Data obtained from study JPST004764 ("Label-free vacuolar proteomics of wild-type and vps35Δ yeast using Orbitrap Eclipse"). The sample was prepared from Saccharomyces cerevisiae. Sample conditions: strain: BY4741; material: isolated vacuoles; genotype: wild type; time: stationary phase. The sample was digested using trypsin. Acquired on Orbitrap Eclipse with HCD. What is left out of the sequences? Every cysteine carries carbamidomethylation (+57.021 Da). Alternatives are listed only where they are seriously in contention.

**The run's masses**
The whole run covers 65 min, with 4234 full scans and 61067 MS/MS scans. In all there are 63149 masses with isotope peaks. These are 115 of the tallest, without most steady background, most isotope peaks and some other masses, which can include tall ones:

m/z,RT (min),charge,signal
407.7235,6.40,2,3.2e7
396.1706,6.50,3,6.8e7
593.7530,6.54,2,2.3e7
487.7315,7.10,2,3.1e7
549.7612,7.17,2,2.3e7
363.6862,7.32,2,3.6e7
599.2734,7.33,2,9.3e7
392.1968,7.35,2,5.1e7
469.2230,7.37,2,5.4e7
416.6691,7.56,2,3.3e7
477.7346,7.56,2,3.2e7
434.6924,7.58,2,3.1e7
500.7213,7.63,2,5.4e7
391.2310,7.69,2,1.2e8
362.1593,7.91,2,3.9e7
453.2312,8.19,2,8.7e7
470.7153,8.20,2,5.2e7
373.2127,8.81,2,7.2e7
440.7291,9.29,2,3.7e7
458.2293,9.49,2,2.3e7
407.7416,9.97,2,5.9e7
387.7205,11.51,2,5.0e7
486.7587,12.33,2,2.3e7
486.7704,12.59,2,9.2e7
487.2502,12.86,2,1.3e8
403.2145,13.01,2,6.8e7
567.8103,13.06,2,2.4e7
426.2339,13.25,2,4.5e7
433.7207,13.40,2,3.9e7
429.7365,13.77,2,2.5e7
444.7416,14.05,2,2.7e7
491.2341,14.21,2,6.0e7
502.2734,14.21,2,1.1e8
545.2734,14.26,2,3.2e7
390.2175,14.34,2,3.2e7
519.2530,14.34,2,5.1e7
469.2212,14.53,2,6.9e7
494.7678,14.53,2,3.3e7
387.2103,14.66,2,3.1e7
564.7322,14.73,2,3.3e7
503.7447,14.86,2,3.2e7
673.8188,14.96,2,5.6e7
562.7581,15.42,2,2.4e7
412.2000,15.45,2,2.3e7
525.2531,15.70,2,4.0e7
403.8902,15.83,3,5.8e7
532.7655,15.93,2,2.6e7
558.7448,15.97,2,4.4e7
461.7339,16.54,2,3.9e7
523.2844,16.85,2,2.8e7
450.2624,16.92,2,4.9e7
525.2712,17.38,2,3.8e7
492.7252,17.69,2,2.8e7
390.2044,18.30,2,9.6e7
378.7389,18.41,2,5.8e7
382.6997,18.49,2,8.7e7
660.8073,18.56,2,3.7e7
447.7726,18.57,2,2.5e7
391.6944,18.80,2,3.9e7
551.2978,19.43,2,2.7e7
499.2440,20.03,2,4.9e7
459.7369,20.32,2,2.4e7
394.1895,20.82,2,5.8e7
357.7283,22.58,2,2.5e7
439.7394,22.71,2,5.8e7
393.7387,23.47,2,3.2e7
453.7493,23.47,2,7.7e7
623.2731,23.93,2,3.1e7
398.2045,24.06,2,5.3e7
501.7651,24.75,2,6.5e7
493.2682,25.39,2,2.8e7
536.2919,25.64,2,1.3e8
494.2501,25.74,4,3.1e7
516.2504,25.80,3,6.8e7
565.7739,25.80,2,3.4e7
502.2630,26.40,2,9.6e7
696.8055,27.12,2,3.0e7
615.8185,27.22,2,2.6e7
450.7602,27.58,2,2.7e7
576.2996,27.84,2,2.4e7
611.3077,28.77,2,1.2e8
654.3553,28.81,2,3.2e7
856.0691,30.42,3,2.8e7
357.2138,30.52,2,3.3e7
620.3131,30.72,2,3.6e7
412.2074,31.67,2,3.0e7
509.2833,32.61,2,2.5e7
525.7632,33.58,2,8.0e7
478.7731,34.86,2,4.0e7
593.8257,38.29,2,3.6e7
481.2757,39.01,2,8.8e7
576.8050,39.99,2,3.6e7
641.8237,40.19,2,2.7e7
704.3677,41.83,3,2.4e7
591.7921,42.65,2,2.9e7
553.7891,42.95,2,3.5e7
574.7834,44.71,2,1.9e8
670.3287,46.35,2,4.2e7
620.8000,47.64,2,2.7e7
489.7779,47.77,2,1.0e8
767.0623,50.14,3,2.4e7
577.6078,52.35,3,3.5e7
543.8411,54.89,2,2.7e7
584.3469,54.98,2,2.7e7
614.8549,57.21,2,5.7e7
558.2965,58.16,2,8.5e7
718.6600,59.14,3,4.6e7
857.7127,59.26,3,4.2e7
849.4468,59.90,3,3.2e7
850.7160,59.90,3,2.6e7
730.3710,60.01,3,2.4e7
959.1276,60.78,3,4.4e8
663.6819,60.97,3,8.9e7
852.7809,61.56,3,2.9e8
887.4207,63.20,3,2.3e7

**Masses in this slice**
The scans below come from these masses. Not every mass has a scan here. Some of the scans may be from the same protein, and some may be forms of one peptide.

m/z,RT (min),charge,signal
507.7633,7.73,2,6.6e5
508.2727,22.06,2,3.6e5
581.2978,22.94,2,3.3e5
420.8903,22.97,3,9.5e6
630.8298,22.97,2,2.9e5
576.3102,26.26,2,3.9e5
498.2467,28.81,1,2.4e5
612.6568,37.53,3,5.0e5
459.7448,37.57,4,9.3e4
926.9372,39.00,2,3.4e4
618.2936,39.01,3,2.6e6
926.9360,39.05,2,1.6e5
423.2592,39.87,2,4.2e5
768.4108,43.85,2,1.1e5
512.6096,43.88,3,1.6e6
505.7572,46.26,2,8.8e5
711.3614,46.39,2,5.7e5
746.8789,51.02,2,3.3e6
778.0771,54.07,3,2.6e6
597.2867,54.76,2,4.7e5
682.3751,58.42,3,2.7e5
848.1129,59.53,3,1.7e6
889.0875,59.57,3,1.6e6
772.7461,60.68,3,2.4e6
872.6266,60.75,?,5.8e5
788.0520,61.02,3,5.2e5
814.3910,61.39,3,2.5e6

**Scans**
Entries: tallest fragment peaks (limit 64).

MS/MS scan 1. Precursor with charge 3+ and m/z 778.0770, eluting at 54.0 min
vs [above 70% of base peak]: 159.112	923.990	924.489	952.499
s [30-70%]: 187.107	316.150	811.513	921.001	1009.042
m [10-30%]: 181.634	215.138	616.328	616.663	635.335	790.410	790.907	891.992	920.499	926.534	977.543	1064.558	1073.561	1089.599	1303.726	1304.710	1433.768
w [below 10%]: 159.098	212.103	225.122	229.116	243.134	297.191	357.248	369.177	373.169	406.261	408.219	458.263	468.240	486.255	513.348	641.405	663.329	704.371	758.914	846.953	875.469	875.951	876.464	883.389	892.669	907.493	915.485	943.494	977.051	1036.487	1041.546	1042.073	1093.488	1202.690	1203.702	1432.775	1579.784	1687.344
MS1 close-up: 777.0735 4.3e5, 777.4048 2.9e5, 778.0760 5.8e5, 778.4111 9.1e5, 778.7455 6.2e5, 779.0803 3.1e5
Candidate: SVELGPGLM(+15.99)ETIYDGIQRPLK - 0.99
Peaks accounted for:
a2: 159.112
b2: 187.107
internal-GPG: 212.103
internal-TI: 215.138
internal-EL-H2O: 225.122
internal-VE: 229.116
internal-EL: 243.134
b3: 316.150
y3: 357.248
y7^2: 406.261
a5: 458.263
b5-H2O: 468.240
b5: 486.255
y4: 513.348
y5: 641.405
y13^2: 790.410
y13^2+i: 790.907
y7: 811.513
y14^2: 846.953
y15^2: 875.469
y16-CH4SO^2: 891.992
y16-NH3^2: 915.485
y17-CH4SO^2: 920.499
y17-CH4SO^2+i: 921.001
y16^2: 923.990
y16^2+i: 924.489
y8: 926.534
y17-H2O^2: 943.494
y17^2: 952.499
y18^2: 1009.042
y19-H2O^2: 1064.558
y19^2: 1073.561
y9: 1089.599
y10: 1202.690
y10+i: 1203.702
y11: 1303.726
y12: 1432.775

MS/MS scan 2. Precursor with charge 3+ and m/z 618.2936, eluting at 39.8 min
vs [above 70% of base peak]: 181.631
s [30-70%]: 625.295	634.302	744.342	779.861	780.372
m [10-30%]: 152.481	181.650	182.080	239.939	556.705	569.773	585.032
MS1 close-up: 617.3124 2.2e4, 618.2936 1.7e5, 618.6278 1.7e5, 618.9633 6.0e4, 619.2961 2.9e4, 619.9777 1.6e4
Candidate: RISLEDHAESEYGAIY - 0.90
Peaks accounted for:
y1: 182.080
b10^2: 569.773
b11-H2O^2: 625.295
b11^2: 634.302
b13^2: 744.342
b14^2: 779.861

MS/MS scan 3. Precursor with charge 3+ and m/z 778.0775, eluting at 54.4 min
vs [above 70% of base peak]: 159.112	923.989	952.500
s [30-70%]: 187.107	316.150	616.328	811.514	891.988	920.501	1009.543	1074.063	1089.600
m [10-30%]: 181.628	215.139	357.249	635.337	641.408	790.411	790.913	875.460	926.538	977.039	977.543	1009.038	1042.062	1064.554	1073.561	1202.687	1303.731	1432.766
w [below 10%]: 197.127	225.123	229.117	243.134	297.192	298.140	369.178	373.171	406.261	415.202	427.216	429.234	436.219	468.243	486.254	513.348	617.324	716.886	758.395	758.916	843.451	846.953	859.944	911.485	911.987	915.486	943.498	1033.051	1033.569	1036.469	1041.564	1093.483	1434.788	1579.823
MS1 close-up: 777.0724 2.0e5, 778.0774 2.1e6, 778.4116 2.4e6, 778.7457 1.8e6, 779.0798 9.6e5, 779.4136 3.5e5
The same precursor as scan 1 and at about the same time. Recurring here: scan 1's y12, y13^2, y14^2, y15^2, y16^2, y17^2, y18^2 and y19^2.
Candidate: SVELGPGLM(+15.99)ETIYDGIQRPLK - 0.99
Peaks accounted for:
a2: 159.112
b2: 187.107
internal-TI-H2O: 197.127
internal-TI: 215.139
internal-EL-H2O: 225.123
internal-VE: 229.117
internal-EL: 243.134
b3-H2O: 298.140
b3: 316.150
y3: 357.249
y7^2: 406.261
internal-PGLM(+15.99): 415.202
b4: 429.234
b5-H2O: 468.243
b5: 486.254
y4: 513.348
y5: 641.408
y12^2: 716.886
y13^2: 790.411
y13^2+i: 790.913
y7: 811.514
y14^2: 846.953
y15^2: 875.460
y16-CH4SO^2: 891.988
y17-CH4SO^2: 920.501
y16^2: 923.989
y8: 926.538
y17-H2O^2: 943.498
y17^2: 952.500
y18-CH4SO^2: 977.039
y18-CH4SO^2+i: 977.543
y18^2: 1009.038
y18^2+i: 1009.543
y19-CH4SO^2: 1041.564
y19-CH4SO^2+i: 1042.062
y19-H2O^2: 1064.554
y19^2: 1073.561
y19^2+i: 1074.063
y9: 1089.600
y10: 1202.687
y11: 1303.731
y12: 1432.766
y13: 1579.823

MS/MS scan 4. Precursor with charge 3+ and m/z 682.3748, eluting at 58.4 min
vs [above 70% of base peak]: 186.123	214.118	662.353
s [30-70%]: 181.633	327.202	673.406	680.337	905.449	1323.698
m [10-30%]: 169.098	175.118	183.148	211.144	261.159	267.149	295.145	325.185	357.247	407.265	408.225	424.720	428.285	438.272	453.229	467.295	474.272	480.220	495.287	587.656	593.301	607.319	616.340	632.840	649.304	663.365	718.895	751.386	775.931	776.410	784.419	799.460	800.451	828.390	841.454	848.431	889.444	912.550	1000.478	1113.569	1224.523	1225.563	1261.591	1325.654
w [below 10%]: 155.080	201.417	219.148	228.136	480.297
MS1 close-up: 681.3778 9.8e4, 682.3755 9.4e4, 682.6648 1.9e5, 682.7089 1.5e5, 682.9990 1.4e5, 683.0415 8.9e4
Candidate: GGLGPINIPLLADTNHSLSR - 0.90
Peaks accounted for:
y1: 175.118
b3: 228.136
b4-H2O: 267.149
internal-PIN: 325.185
internal-PINI: 438.272
a6: 467.295
b6: 495.287
y12^2: 662.353
y19^3: 663.365
y13^2: 718.895
y14^2: 775.931
y9: 1000.478
y10: 1113.569
y12: 1323.698

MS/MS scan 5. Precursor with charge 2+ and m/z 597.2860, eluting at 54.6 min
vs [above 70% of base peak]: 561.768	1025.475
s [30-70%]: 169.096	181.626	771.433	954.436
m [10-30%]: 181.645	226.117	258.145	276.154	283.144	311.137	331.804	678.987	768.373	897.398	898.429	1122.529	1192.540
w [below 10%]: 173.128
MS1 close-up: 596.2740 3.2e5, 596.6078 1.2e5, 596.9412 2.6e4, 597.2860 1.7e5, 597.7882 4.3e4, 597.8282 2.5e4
Candidate: APAGEYTLDEK - 0.99
Peaks accounted for:
b2: 169.096
internal-PAG: 226.117
y2-H2O: 258.145
y2: 276.154
y10^2: 561.768
y6: 768.373
y8: 954.436
y9: 1025.475
y10: 1122.529

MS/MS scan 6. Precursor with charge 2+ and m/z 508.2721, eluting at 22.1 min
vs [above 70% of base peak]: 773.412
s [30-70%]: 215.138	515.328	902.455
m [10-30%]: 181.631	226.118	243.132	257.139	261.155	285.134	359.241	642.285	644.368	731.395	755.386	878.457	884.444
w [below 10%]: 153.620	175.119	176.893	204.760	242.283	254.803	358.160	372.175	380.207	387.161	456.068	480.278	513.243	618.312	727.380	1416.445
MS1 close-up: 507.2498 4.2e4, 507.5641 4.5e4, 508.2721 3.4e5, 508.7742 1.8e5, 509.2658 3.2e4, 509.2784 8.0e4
Candidate: IEEEGVALR - 0.99
Peaks accounted for:
y1: 175.119
a2: 215.138
b2: 243.132
y3: 359.241
b3: 372.175
y5: 515.328
y6: 644.368
y7: 773.412
y8-H2O: 884.444
y8: 902.455

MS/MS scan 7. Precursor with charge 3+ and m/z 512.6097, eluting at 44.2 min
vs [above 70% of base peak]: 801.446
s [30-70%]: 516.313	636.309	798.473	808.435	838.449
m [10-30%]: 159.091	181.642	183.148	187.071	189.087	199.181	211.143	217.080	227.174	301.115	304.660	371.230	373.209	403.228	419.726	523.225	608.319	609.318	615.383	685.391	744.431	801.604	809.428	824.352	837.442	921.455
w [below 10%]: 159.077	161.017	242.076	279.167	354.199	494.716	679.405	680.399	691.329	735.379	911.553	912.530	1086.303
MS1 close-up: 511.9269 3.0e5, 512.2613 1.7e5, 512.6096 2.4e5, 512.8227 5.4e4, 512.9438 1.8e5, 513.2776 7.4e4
Candidate: VGHDNLVGEVIRID - 0.99
Peaks accounted for:
y3: 403.228
y4: 516.313
b5: 523.225
a6: 608.319
y5: 615.383
b6: 636.309
b7: 735.379
y6: 744.431
y7: 801.446

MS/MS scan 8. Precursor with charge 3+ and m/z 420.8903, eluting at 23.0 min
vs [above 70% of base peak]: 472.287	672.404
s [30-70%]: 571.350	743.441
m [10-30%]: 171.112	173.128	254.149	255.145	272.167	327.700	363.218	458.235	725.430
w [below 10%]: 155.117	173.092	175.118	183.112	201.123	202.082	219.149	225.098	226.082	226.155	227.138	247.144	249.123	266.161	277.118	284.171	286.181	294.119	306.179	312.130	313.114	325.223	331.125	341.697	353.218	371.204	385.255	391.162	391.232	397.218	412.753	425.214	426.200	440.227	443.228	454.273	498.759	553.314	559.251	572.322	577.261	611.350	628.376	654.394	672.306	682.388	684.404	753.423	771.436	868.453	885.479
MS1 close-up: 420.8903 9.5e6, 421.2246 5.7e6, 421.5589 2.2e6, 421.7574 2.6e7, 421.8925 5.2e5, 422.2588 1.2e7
Candidate: VFENSLISSHK - 0.90
Peaks accounted for:
a2: 219.149
b2: 247.144
y2-H2O: 266.161
y2: 284.171
y3: 371.204
y4-H2O: 440.227
y4: 458.235
y9-H2O^2: 498.759
y5-H2O: 553.314
b5-H2O: 559.251
b5: 577.261
y6: 684.404
y7-H2O: 753.423
y7: 771.436
y8-NH3: 868.453
y8: 885.479

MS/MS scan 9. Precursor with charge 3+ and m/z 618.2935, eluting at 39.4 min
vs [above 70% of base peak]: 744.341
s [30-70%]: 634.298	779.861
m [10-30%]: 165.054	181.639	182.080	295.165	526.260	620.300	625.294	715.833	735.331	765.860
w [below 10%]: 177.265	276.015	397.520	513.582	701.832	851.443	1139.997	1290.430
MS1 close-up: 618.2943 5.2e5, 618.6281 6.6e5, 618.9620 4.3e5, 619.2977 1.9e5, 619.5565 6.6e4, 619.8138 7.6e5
Same precursor as scan 2 and at about the same time. Recurring here: scan 2's b11^2, b13^2, b14^2 and y1.
Candidate: RISLEDHAESEYGAIY - 0.90
Peaks accounted for:
y1: 182.080
y2: 295.165
b9^2: 526.260
b11-H2O^2: 625.294
b11^2: 634.298
b12^2: 715.833
b13-H2O^2: 735.331
b13^2: 744.341
b14^2: 779.861
b7: 851.443

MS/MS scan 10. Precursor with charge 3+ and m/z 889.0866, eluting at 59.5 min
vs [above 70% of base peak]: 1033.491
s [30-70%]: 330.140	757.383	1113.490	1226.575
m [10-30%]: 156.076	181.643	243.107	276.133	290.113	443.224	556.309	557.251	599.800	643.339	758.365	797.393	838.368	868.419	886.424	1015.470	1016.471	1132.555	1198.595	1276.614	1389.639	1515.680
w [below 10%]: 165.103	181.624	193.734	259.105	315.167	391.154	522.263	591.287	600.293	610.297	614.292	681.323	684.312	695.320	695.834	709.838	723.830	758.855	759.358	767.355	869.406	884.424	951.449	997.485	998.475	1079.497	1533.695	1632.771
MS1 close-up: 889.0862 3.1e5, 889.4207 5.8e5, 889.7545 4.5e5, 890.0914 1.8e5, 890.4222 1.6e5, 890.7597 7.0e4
Candidate: FQVGDHISGGDIYGSVFENSLISSH - 0.99
Peaks accounted for:
y1: 156.076
y2: 243.107
b2-NH3: 259.105
b2: 276.133
internal-NSL: 315.167
y3: 330.140
y4: 443.224
y5: 556.309
b11^2: 557.251
y11^2: 610.297
y6: 643.339
b6: 684.312
b13^2: 695.320
b14^2: 723.830
y7: 757.383
b15^2: 767.355
b7: 797.393
y8-H2O: 868.419
b8: 884.424
y8: 886.424
b10: 998.475
y9-NH3: 1016.471
y9: 1033.491
b11: 1113.490
y10: 1132.555
b12: 1226.575
y12: 1276.614
b13: 1389.639
b15-H2O: 1515.680
b15: 1533.695
b16: 1632.771

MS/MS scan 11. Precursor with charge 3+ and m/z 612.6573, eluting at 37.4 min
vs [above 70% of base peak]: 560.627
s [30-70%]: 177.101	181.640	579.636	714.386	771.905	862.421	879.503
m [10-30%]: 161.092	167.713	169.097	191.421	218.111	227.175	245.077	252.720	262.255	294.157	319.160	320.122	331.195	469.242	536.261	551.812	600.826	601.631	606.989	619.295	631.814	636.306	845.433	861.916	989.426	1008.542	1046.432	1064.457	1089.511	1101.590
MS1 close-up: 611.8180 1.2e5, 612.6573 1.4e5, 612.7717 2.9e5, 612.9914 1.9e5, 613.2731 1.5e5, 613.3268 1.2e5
Candidate: VGHDNLVGEVIRIDGDK - 0.90
Peaks accounted for:
b3: 294.157
y3: 319.160
y15^3: 560.627
y16^3: 579.636
y11^2: 600.826
precursor-NH3^3: 606.989
b6-NH3: 619.295
b6: 636.306
y13^2: 714.386
y14^2: 771.905
b16^2: 845.433
y10: 1101.590

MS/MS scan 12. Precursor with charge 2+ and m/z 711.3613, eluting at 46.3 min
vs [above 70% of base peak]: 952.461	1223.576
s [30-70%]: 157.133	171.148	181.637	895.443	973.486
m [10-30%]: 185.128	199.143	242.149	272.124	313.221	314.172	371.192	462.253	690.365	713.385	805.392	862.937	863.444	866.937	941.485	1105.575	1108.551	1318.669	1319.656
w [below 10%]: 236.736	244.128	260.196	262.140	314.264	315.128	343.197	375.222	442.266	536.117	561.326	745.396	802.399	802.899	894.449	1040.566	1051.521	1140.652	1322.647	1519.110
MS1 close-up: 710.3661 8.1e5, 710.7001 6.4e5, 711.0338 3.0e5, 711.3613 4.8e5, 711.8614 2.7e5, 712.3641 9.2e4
Candidate: VVDGVFDEVSLDK - 0.99
Peaks accounted for:
a2: 171.148
b2: 199.143
y2-H2O: 244.128
y2: 262.140
internal-VDG: 272.124
b3: 314.172
a4: 343.197
b4: 371.192
y3: 375.222
y4: 462.253
y5: 561.326
y6: 690.365
y7: 805.392
y8: 952.461
y9: 1051.521
y10: 1108.551
y11: 1223.576
y12: 1322.647

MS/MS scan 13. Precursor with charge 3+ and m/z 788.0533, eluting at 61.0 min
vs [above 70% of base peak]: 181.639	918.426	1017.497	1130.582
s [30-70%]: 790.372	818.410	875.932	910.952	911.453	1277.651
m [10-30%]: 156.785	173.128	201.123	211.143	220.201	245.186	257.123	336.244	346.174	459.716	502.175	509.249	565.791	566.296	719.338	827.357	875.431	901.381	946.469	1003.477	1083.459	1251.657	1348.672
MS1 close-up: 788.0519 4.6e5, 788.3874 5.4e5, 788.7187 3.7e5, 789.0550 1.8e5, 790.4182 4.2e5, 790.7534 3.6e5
Candidate: KFEEQGAQVLFASTDSEYSLL - 0.90
Peaks accounted for:
internal-SL-CO: 173.128
internal-SL: 201.123
y2: 245.186
internal-QGA: 257.123
b8^2: 459.716
b9^2: 509.249
b10^2: 565.791
b10^2+i: 566.296
b6: 719.338
b7: 790.372
b8: 918.426
b9: 1017.497
b10: 1130.582
b11: 1277.651
b12: 1348.672

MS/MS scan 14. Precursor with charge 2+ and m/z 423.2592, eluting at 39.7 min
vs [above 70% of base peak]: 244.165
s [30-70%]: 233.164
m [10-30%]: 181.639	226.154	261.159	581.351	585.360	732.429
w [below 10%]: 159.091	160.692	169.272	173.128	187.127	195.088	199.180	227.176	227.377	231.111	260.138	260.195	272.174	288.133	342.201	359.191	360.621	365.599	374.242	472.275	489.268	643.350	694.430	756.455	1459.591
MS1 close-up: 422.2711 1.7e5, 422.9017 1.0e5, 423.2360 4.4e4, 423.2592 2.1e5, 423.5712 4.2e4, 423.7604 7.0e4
Candidate: LFIIDPK - 0.99
Peaks accounted for:
internal-II-CO: 199.180
y2-H2O: 226.154
internal-II: 227.176
a2: 233.164
y2: 244.165
b2: 261.159
internal-IID: 342.201
y3: 359.191
b3: 374.242
y4: 472.275
internal-FIID: 489.268
y5: 585.360
y6: 732.429

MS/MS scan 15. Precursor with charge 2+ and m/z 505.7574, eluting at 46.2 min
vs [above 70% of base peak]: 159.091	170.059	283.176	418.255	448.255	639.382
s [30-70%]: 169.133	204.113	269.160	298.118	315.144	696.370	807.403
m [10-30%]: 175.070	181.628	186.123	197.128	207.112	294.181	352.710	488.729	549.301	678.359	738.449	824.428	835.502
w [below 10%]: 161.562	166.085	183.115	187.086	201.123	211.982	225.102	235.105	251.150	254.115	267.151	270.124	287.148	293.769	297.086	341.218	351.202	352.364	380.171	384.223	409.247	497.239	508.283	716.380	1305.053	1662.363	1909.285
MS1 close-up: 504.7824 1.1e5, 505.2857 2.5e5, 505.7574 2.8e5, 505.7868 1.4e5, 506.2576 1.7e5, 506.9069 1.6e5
Candidate: WQFTPGKF - 0.99
Peaks accounted for:
immonium W: 159.091
y1: 166.085
internal-PGK: 283.176
a2: 287.148
y2: 294.181
b2-NH3: 298.118
b2: 315.144
y3: 351.202
internal-TPGK: 384.223
y4: 448.255
precursor-NH3^2: 497.239
y5: 549.301
y6-H2O: 678.359
y6: 696.370
y7-NH3: 807.403
y7: 824.428

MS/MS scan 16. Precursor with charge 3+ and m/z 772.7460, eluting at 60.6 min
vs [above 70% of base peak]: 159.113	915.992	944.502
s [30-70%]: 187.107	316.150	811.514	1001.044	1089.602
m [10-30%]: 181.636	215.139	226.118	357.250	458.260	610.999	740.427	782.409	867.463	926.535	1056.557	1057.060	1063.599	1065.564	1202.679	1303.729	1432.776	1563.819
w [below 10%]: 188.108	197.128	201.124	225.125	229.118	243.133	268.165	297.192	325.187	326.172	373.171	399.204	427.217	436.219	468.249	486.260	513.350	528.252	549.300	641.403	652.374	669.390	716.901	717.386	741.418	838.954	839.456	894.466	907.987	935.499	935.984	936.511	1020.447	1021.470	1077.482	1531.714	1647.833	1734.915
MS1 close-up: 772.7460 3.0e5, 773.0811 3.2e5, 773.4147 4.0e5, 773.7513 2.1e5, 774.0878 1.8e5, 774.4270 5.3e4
Against scan 1, the neutral mass is about 15.99 Da lighter. Recurring here: that scan's y4, y5, y7, y8, y9, y10, y11 and y12. Moved by the same mass, divided by the ion's charge: scan 1's y13^2 to 782.409, y14^2 to 838.954, y15^2 to 867.463, y16^2 to 915.992, y17^2 to 944.502.
Candidate: SVELGPGLMETIYDGIQRPLK - 0.99
Peaks accounted for:
a2: 159.113
b2: 187.107
internal-TI-H2O: 197.128
internal-VE-CO: 201.124
internal-TI: 215.139
internal-EL-H2O: 225.125
internal-VE: 229.118
internal-EL: 243.133
internal-LGP: 268.165
b3: 316.150
internal-LGPG: 325.187
y3: 357.250
internal-PGLM: 399.204
a5: 458.260
b5-H2O: 468.249
b5: 486.260
y4: 513.350
y5: 641.403
y11^2: 652.374
y13^2: 782.409
y7: 811.514
y14^2: 838.954
y14^2+i: 839.456
y15^2: 867.463
y16^2: 915.992
y8: 926.535
y17-H2O^2: 935.499
y17-NH3^2: 935.984
y17^2: 944.502
y18^2: 1001.044
y19-H2O^2: 1056.557
y19-NH3^2: 1057.060
y19^2: 1065.564
y9: 1089.602
y10: 1202.679
y11: 1303.729
y12: 1432.776
y13: 1563.819

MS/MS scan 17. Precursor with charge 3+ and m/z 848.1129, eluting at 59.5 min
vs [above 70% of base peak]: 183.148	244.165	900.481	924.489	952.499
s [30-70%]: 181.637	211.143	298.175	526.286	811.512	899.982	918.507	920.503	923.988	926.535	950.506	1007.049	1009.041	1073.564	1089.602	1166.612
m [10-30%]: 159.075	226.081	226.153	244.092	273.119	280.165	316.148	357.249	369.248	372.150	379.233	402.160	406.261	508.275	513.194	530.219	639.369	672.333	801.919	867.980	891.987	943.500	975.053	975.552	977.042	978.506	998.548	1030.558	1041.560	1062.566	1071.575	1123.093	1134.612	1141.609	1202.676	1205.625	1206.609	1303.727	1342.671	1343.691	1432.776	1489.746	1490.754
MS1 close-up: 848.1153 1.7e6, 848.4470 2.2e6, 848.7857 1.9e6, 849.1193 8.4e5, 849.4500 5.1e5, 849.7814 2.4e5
Against scan 3, the neutral mass is about 210.11 Da heavier. The peaks in common include scan 3's y9, y10, y11, y12, y16^2, y17^2, y18^2 and y19^2.
Candidate: PLSVELGPGLM(+15.99)ETIYDGIQRPLK - 0.90
Peaks accounted for:
a2: 183.148
b2: 211.143
b3-H2O: 280.165
b3: 298.175
internal-SVE: 316.148
y3: 357.249
b4-H2O: 379.233
y7^2: 406.261
b5-H2O: 508.275
b5: 526.286
b6: 639.369
y7: 811.512
y16-CH4SO^2: 891.987
y17-CH4SO^2: 920.503
y16^2: 923.988
y16^2+i: 924.489
y8: 926.535
y17-H2O^2: 943.500
y17^2: 952.499
y18-CH4SO^2: 977.042
y18^2: 1009.041
y19-CH4SO^2: 1041.560
y19^2: 1073.564
y9: 1089.602
y20^2: 1123.093
y21-CH4SO^2: 1134.612
y21^2: 1166.612
y10: 1202.676
y11: 1303.727
y12: 1432.776

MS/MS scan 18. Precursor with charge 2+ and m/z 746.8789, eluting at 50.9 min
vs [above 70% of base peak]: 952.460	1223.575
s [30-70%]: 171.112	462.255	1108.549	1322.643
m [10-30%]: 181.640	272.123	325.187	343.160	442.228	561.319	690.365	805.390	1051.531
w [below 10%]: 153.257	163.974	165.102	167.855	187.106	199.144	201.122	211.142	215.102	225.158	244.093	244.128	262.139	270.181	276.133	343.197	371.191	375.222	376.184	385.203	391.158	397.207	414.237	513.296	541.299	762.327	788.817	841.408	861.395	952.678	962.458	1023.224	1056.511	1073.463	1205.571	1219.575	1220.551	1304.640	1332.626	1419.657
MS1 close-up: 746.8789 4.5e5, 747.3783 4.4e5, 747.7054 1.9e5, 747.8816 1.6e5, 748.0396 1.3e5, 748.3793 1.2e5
Against scan 12, the neutral mass is about 71.04 Da heavier. The peaks in common include scan 12's y5, y6, y7, y8, y9, y10, y11 and y12. Moved by the same mass: that scan's b2 to 270.181 (b3 here), b3 to 385.203 (b4 here), b4 to 442.228 (b5 here).
Candidate: AVVDGVFDEVSLDK - 0.99
Peaks accounted for:
b2: 171.112
internal-VS: 187.106
internal-VV: 199.144
internal-SL: 201.122
internal-VD: 215.102
y2-H2O: 244.128
y2: 262.139
b3: 270.181
internal-VDG: 272.123
internal-VVDG: 371.191
y3: 375.222
b4: 385.203
a5: 414.237
b5: 442.228
y4: 462.255
b6: 541.299
y5: 561.319
y6: 690.365
y7: 805.390
y8: 952.460
y9: 1051.531
y10: 1108.549
y11-H2O: 1205.571
y11: 1223.575
y12-H2O: 1304.640
y12: 1322.643

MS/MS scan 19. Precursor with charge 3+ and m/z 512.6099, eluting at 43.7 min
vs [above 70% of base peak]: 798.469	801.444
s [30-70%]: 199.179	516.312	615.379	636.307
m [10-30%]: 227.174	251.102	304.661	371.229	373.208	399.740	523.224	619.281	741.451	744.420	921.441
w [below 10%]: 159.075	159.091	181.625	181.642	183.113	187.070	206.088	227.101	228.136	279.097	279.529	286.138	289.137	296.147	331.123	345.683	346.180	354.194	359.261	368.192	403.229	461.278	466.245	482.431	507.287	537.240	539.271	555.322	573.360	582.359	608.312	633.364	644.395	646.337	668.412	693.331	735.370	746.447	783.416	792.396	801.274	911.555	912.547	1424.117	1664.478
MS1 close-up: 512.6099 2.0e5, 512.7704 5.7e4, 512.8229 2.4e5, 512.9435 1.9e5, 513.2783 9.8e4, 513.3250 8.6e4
The same precursor as scan 7 and at about the same time. Recurring here: scan 7's b5, b6, b7, y3, y4, y5, y6 and y7.
Candidate: VGHDNLVGEVIRID - 0.99
Peaks accounted for:
internal-GE-CO: 159.075
internal-GE: 187.070
internal-VGE: 286.138
b7^2: 368.192
y3: 403.229
y4: 516.312
b5: 523.224
y10-H2O^2: 555.322
a6: 608.312
y5: 615.379
b6-NH3: 619.281
b6: 636.307
b7: 735.370
y6: 744.420
b8: 792.396
y7: 801.444
b9: 921.441

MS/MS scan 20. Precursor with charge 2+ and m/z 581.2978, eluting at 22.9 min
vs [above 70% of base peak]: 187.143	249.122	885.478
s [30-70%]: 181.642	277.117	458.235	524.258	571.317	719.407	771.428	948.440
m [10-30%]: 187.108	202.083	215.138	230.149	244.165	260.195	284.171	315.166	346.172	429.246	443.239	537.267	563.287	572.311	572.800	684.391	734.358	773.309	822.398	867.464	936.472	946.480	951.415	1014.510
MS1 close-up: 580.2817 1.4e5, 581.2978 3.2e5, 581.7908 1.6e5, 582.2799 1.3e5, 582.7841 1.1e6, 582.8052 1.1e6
Against scan 8, this peptide measures about 99.07 Da lighter. The two peak together, so the shorter may have broken off the longer in the ion source. Shared peaks include scan 8's y2, y4, y6, y7 and y8.
Candidate: FENSLISSHK - 0.99
Peaks accounted for:
internal-NS: 202.083
a2: 249.122
b2: 277.117
y2: 284.171
internal-NSL: 315.166
y8^2: 443.239
y4: 458.235
y5: 571.317
y6: 684.391
y7: 771.428
y8-H2O: 867.464
y8: 885.478
y9: 1014.510

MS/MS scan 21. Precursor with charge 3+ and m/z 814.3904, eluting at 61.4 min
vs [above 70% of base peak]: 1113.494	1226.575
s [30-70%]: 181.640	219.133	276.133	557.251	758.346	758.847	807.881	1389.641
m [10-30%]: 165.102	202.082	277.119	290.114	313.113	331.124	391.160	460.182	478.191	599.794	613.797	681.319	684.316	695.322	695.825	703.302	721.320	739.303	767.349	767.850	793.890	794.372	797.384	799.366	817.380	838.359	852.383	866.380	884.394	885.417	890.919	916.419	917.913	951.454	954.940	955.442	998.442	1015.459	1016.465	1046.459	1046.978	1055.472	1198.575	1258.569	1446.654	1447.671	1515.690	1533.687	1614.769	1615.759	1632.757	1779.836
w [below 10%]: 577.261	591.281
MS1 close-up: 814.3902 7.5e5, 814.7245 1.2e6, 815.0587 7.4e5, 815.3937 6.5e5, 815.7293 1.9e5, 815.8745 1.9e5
Relative to scan 10, the neutral mass is about 224.09 Da lighter. Recurring here: that scan's b11, b11^2, b12, b13, b13^2, b15, b15^2 and b16. Shifted by that mass: scan 10's y4 to 219.133 (y2 here).
Candidate: FQVGDHISGGDIYGSVFENSLIS - 0.99
Peaks accounted for:
internal-NS: 202.082
y2: 219.133
b2: 276.133
internal-FE: 277.119
internal-ENS-H2O: 313.113
internal-ENS: 331.124
internal-FEN: 391.160
internal-FENS: 478.191
b11^2: 557.251
b12^2: 613.797
b6: 684.316
b13^2: 695.322
b13^2+i: 695.825
b15-H2O^2: 758.346
b15-NH3^2: 758.847
b15^2: 767.349
b15^2+i: 767.850
b7: 797.384
b16-H2O^2: 807.881
b18^2: 954.940
b18^2+i: 955.442
b20-H2O^2: 1046.459
b20^2: 1055.472
b11: 1113.494
a12: 1198.575
b12: 1226.575
b13: 1389.641
b14: 1446.654
b15-H2O: 1515.690
b15: 1533.687
b16-H2O: 1614.769
b16-H2O+i: 1615.759
b16: 1632.757
b17: 1779.836

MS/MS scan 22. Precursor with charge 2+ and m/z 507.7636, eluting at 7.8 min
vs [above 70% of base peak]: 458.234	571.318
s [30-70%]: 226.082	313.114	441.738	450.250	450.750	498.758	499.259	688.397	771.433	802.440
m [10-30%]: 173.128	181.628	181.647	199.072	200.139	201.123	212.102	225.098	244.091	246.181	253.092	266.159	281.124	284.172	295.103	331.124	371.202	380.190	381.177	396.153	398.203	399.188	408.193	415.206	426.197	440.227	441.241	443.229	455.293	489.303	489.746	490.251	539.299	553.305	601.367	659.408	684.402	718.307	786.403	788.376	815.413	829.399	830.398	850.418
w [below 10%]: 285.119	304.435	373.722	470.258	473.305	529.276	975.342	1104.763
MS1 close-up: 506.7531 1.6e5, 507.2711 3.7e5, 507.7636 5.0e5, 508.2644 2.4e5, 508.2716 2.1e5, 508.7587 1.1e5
Relative to scan 20, this peptide measures about 147.07 Da lighter. Recurring here: scan 20's y2, y4, y5, y6 and y7.
Candidate: ENSLISSHK - 0.99
Peaks accounted for:
internal-SL-CO: 173.128
internal-SL: 201.123
internal-SH: 225.098
b2-H2O: 226.082
b2: 244.091
y2-H2O: 266.159
y2: 284.172
b3-H2O: 313.114
b3: 331.124
y3: 371.202
b4-H2O: 426.197
y4-H2O: 440.227
y4: 458.234
precursor-H2O^2: 498.758
precursor-H2O^2+i: 499.259
y5-H2O: 553.305
y5: 571.318
y6: 684.402
y7: 771.433

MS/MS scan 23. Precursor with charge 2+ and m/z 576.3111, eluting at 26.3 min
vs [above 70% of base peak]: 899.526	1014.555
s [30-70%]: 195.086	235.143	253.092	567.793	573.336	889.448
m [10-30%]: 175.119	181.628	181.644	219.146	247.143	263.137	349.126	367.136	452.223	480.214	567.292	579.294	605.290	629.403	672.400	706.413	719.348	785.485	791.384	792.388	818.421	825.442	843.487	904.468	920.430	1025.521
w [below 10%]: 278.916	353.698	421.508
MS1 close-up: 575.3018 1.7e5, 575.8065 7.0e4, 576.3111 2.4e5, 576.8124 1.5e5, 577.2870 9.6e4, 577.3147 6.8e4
Candidate: HDNLVGEVIR - 0.99
Peaks accounted for:
y1: 175.119
b2: 253.092
b3-H2O: 349.126
b3: 367.136
a4: 452.223
b4: 480.214
precursor-NH3^2: 567.793
y5: 573.336
b5: 579.294
y6: 672.400
y7: 785.485
y8: 899.526
y9: 1014.555

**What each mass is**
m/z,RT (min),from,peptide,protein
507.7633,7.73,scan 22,ENSLISSHK,VMA1
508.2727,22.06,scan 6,IEEEGVALR,TSA1
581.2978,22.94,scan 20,FENSLISSHK,VMA1
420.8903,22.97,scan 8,VFENSLISSHK,VMA1
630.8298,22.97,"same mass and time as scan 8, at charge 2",VFENSLISSHK,VMA1
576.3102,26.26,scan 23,HDNLVGEVIR,VMA1
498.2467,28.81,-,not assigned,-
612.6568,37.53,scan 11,VGHDNLVGEVIRIDGDK,VMA1
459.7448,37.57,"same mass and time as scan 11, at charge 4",VGHDNLVGEVIRIDGDK,VMA1
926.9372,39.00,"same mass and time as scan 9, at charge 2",RISLEDHAESEYGAIY,VMA1
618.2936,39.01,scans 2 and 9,RISLEDHAESEYGAIY,VMA1
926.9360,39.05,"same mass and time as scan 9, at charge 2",RISLEDHAESEYGAIY,VMA1
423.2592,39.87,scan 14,LFIIDPK,TSA1 (or a close relative)
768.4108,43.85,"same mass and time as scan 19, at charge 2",VGHDNLVGEVIRID,VMA1
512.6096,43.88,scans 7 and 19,VGHDNLVGEVIRID,VMA1
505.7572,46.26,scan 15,WQFTPGKF,VMA1
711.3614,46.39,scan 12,VVDGVFDEVSLDK,TSA1
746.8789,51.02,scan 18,AVVDGVFDEVSLDK,TSA1
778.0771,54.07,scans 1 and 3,SVELGPGLM(+15.99)ETIYDGIQRPLK,VMA1
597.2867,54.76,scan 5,APAGEYTLDEK,VMA1
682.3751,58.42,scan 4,GGLGPINIPLLADTNHSLSR,TSA1
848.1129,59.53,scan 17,PLSVELGPGLM(+15.99)ETIYDGIQRPLK,VMA1
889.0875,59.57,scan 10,FQVGDHISGGDIYGSVFENSLISSH,VMA1
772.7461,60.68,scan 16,SVELGPGLMETIYDGIQRPLK,VMA1
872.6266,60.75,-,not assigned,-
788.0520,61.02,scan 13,KFEEQGAQVLFASTDSEYSLL,TSA1
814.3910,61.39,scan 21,FQVGDHISGGDIYGSVFENSLIS,VMA1

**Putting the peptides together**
- Scans 1, 2, 3, 5, 7, 8, 9, 10, 11, 15, 16, 17, 19, 20, 21, 22 and 23: 13 peptides of V-type proton ATPase catalytic subunit A (VMA1, P17255). These scans cover residues 14-29, 52-68, 92-114, 140-172 and 187-197 of its 1071 residues.
- Scans 4, 6, 12, 13, 14 and 18: 6 peptides of Peroxiredoxin TSA1 (TSA1, P34760). These scans cover residues 16-29, 61-81, 91-110, 116-124 and 126-132 of its 196 residues. 1 of the peptides could also come from a close relative.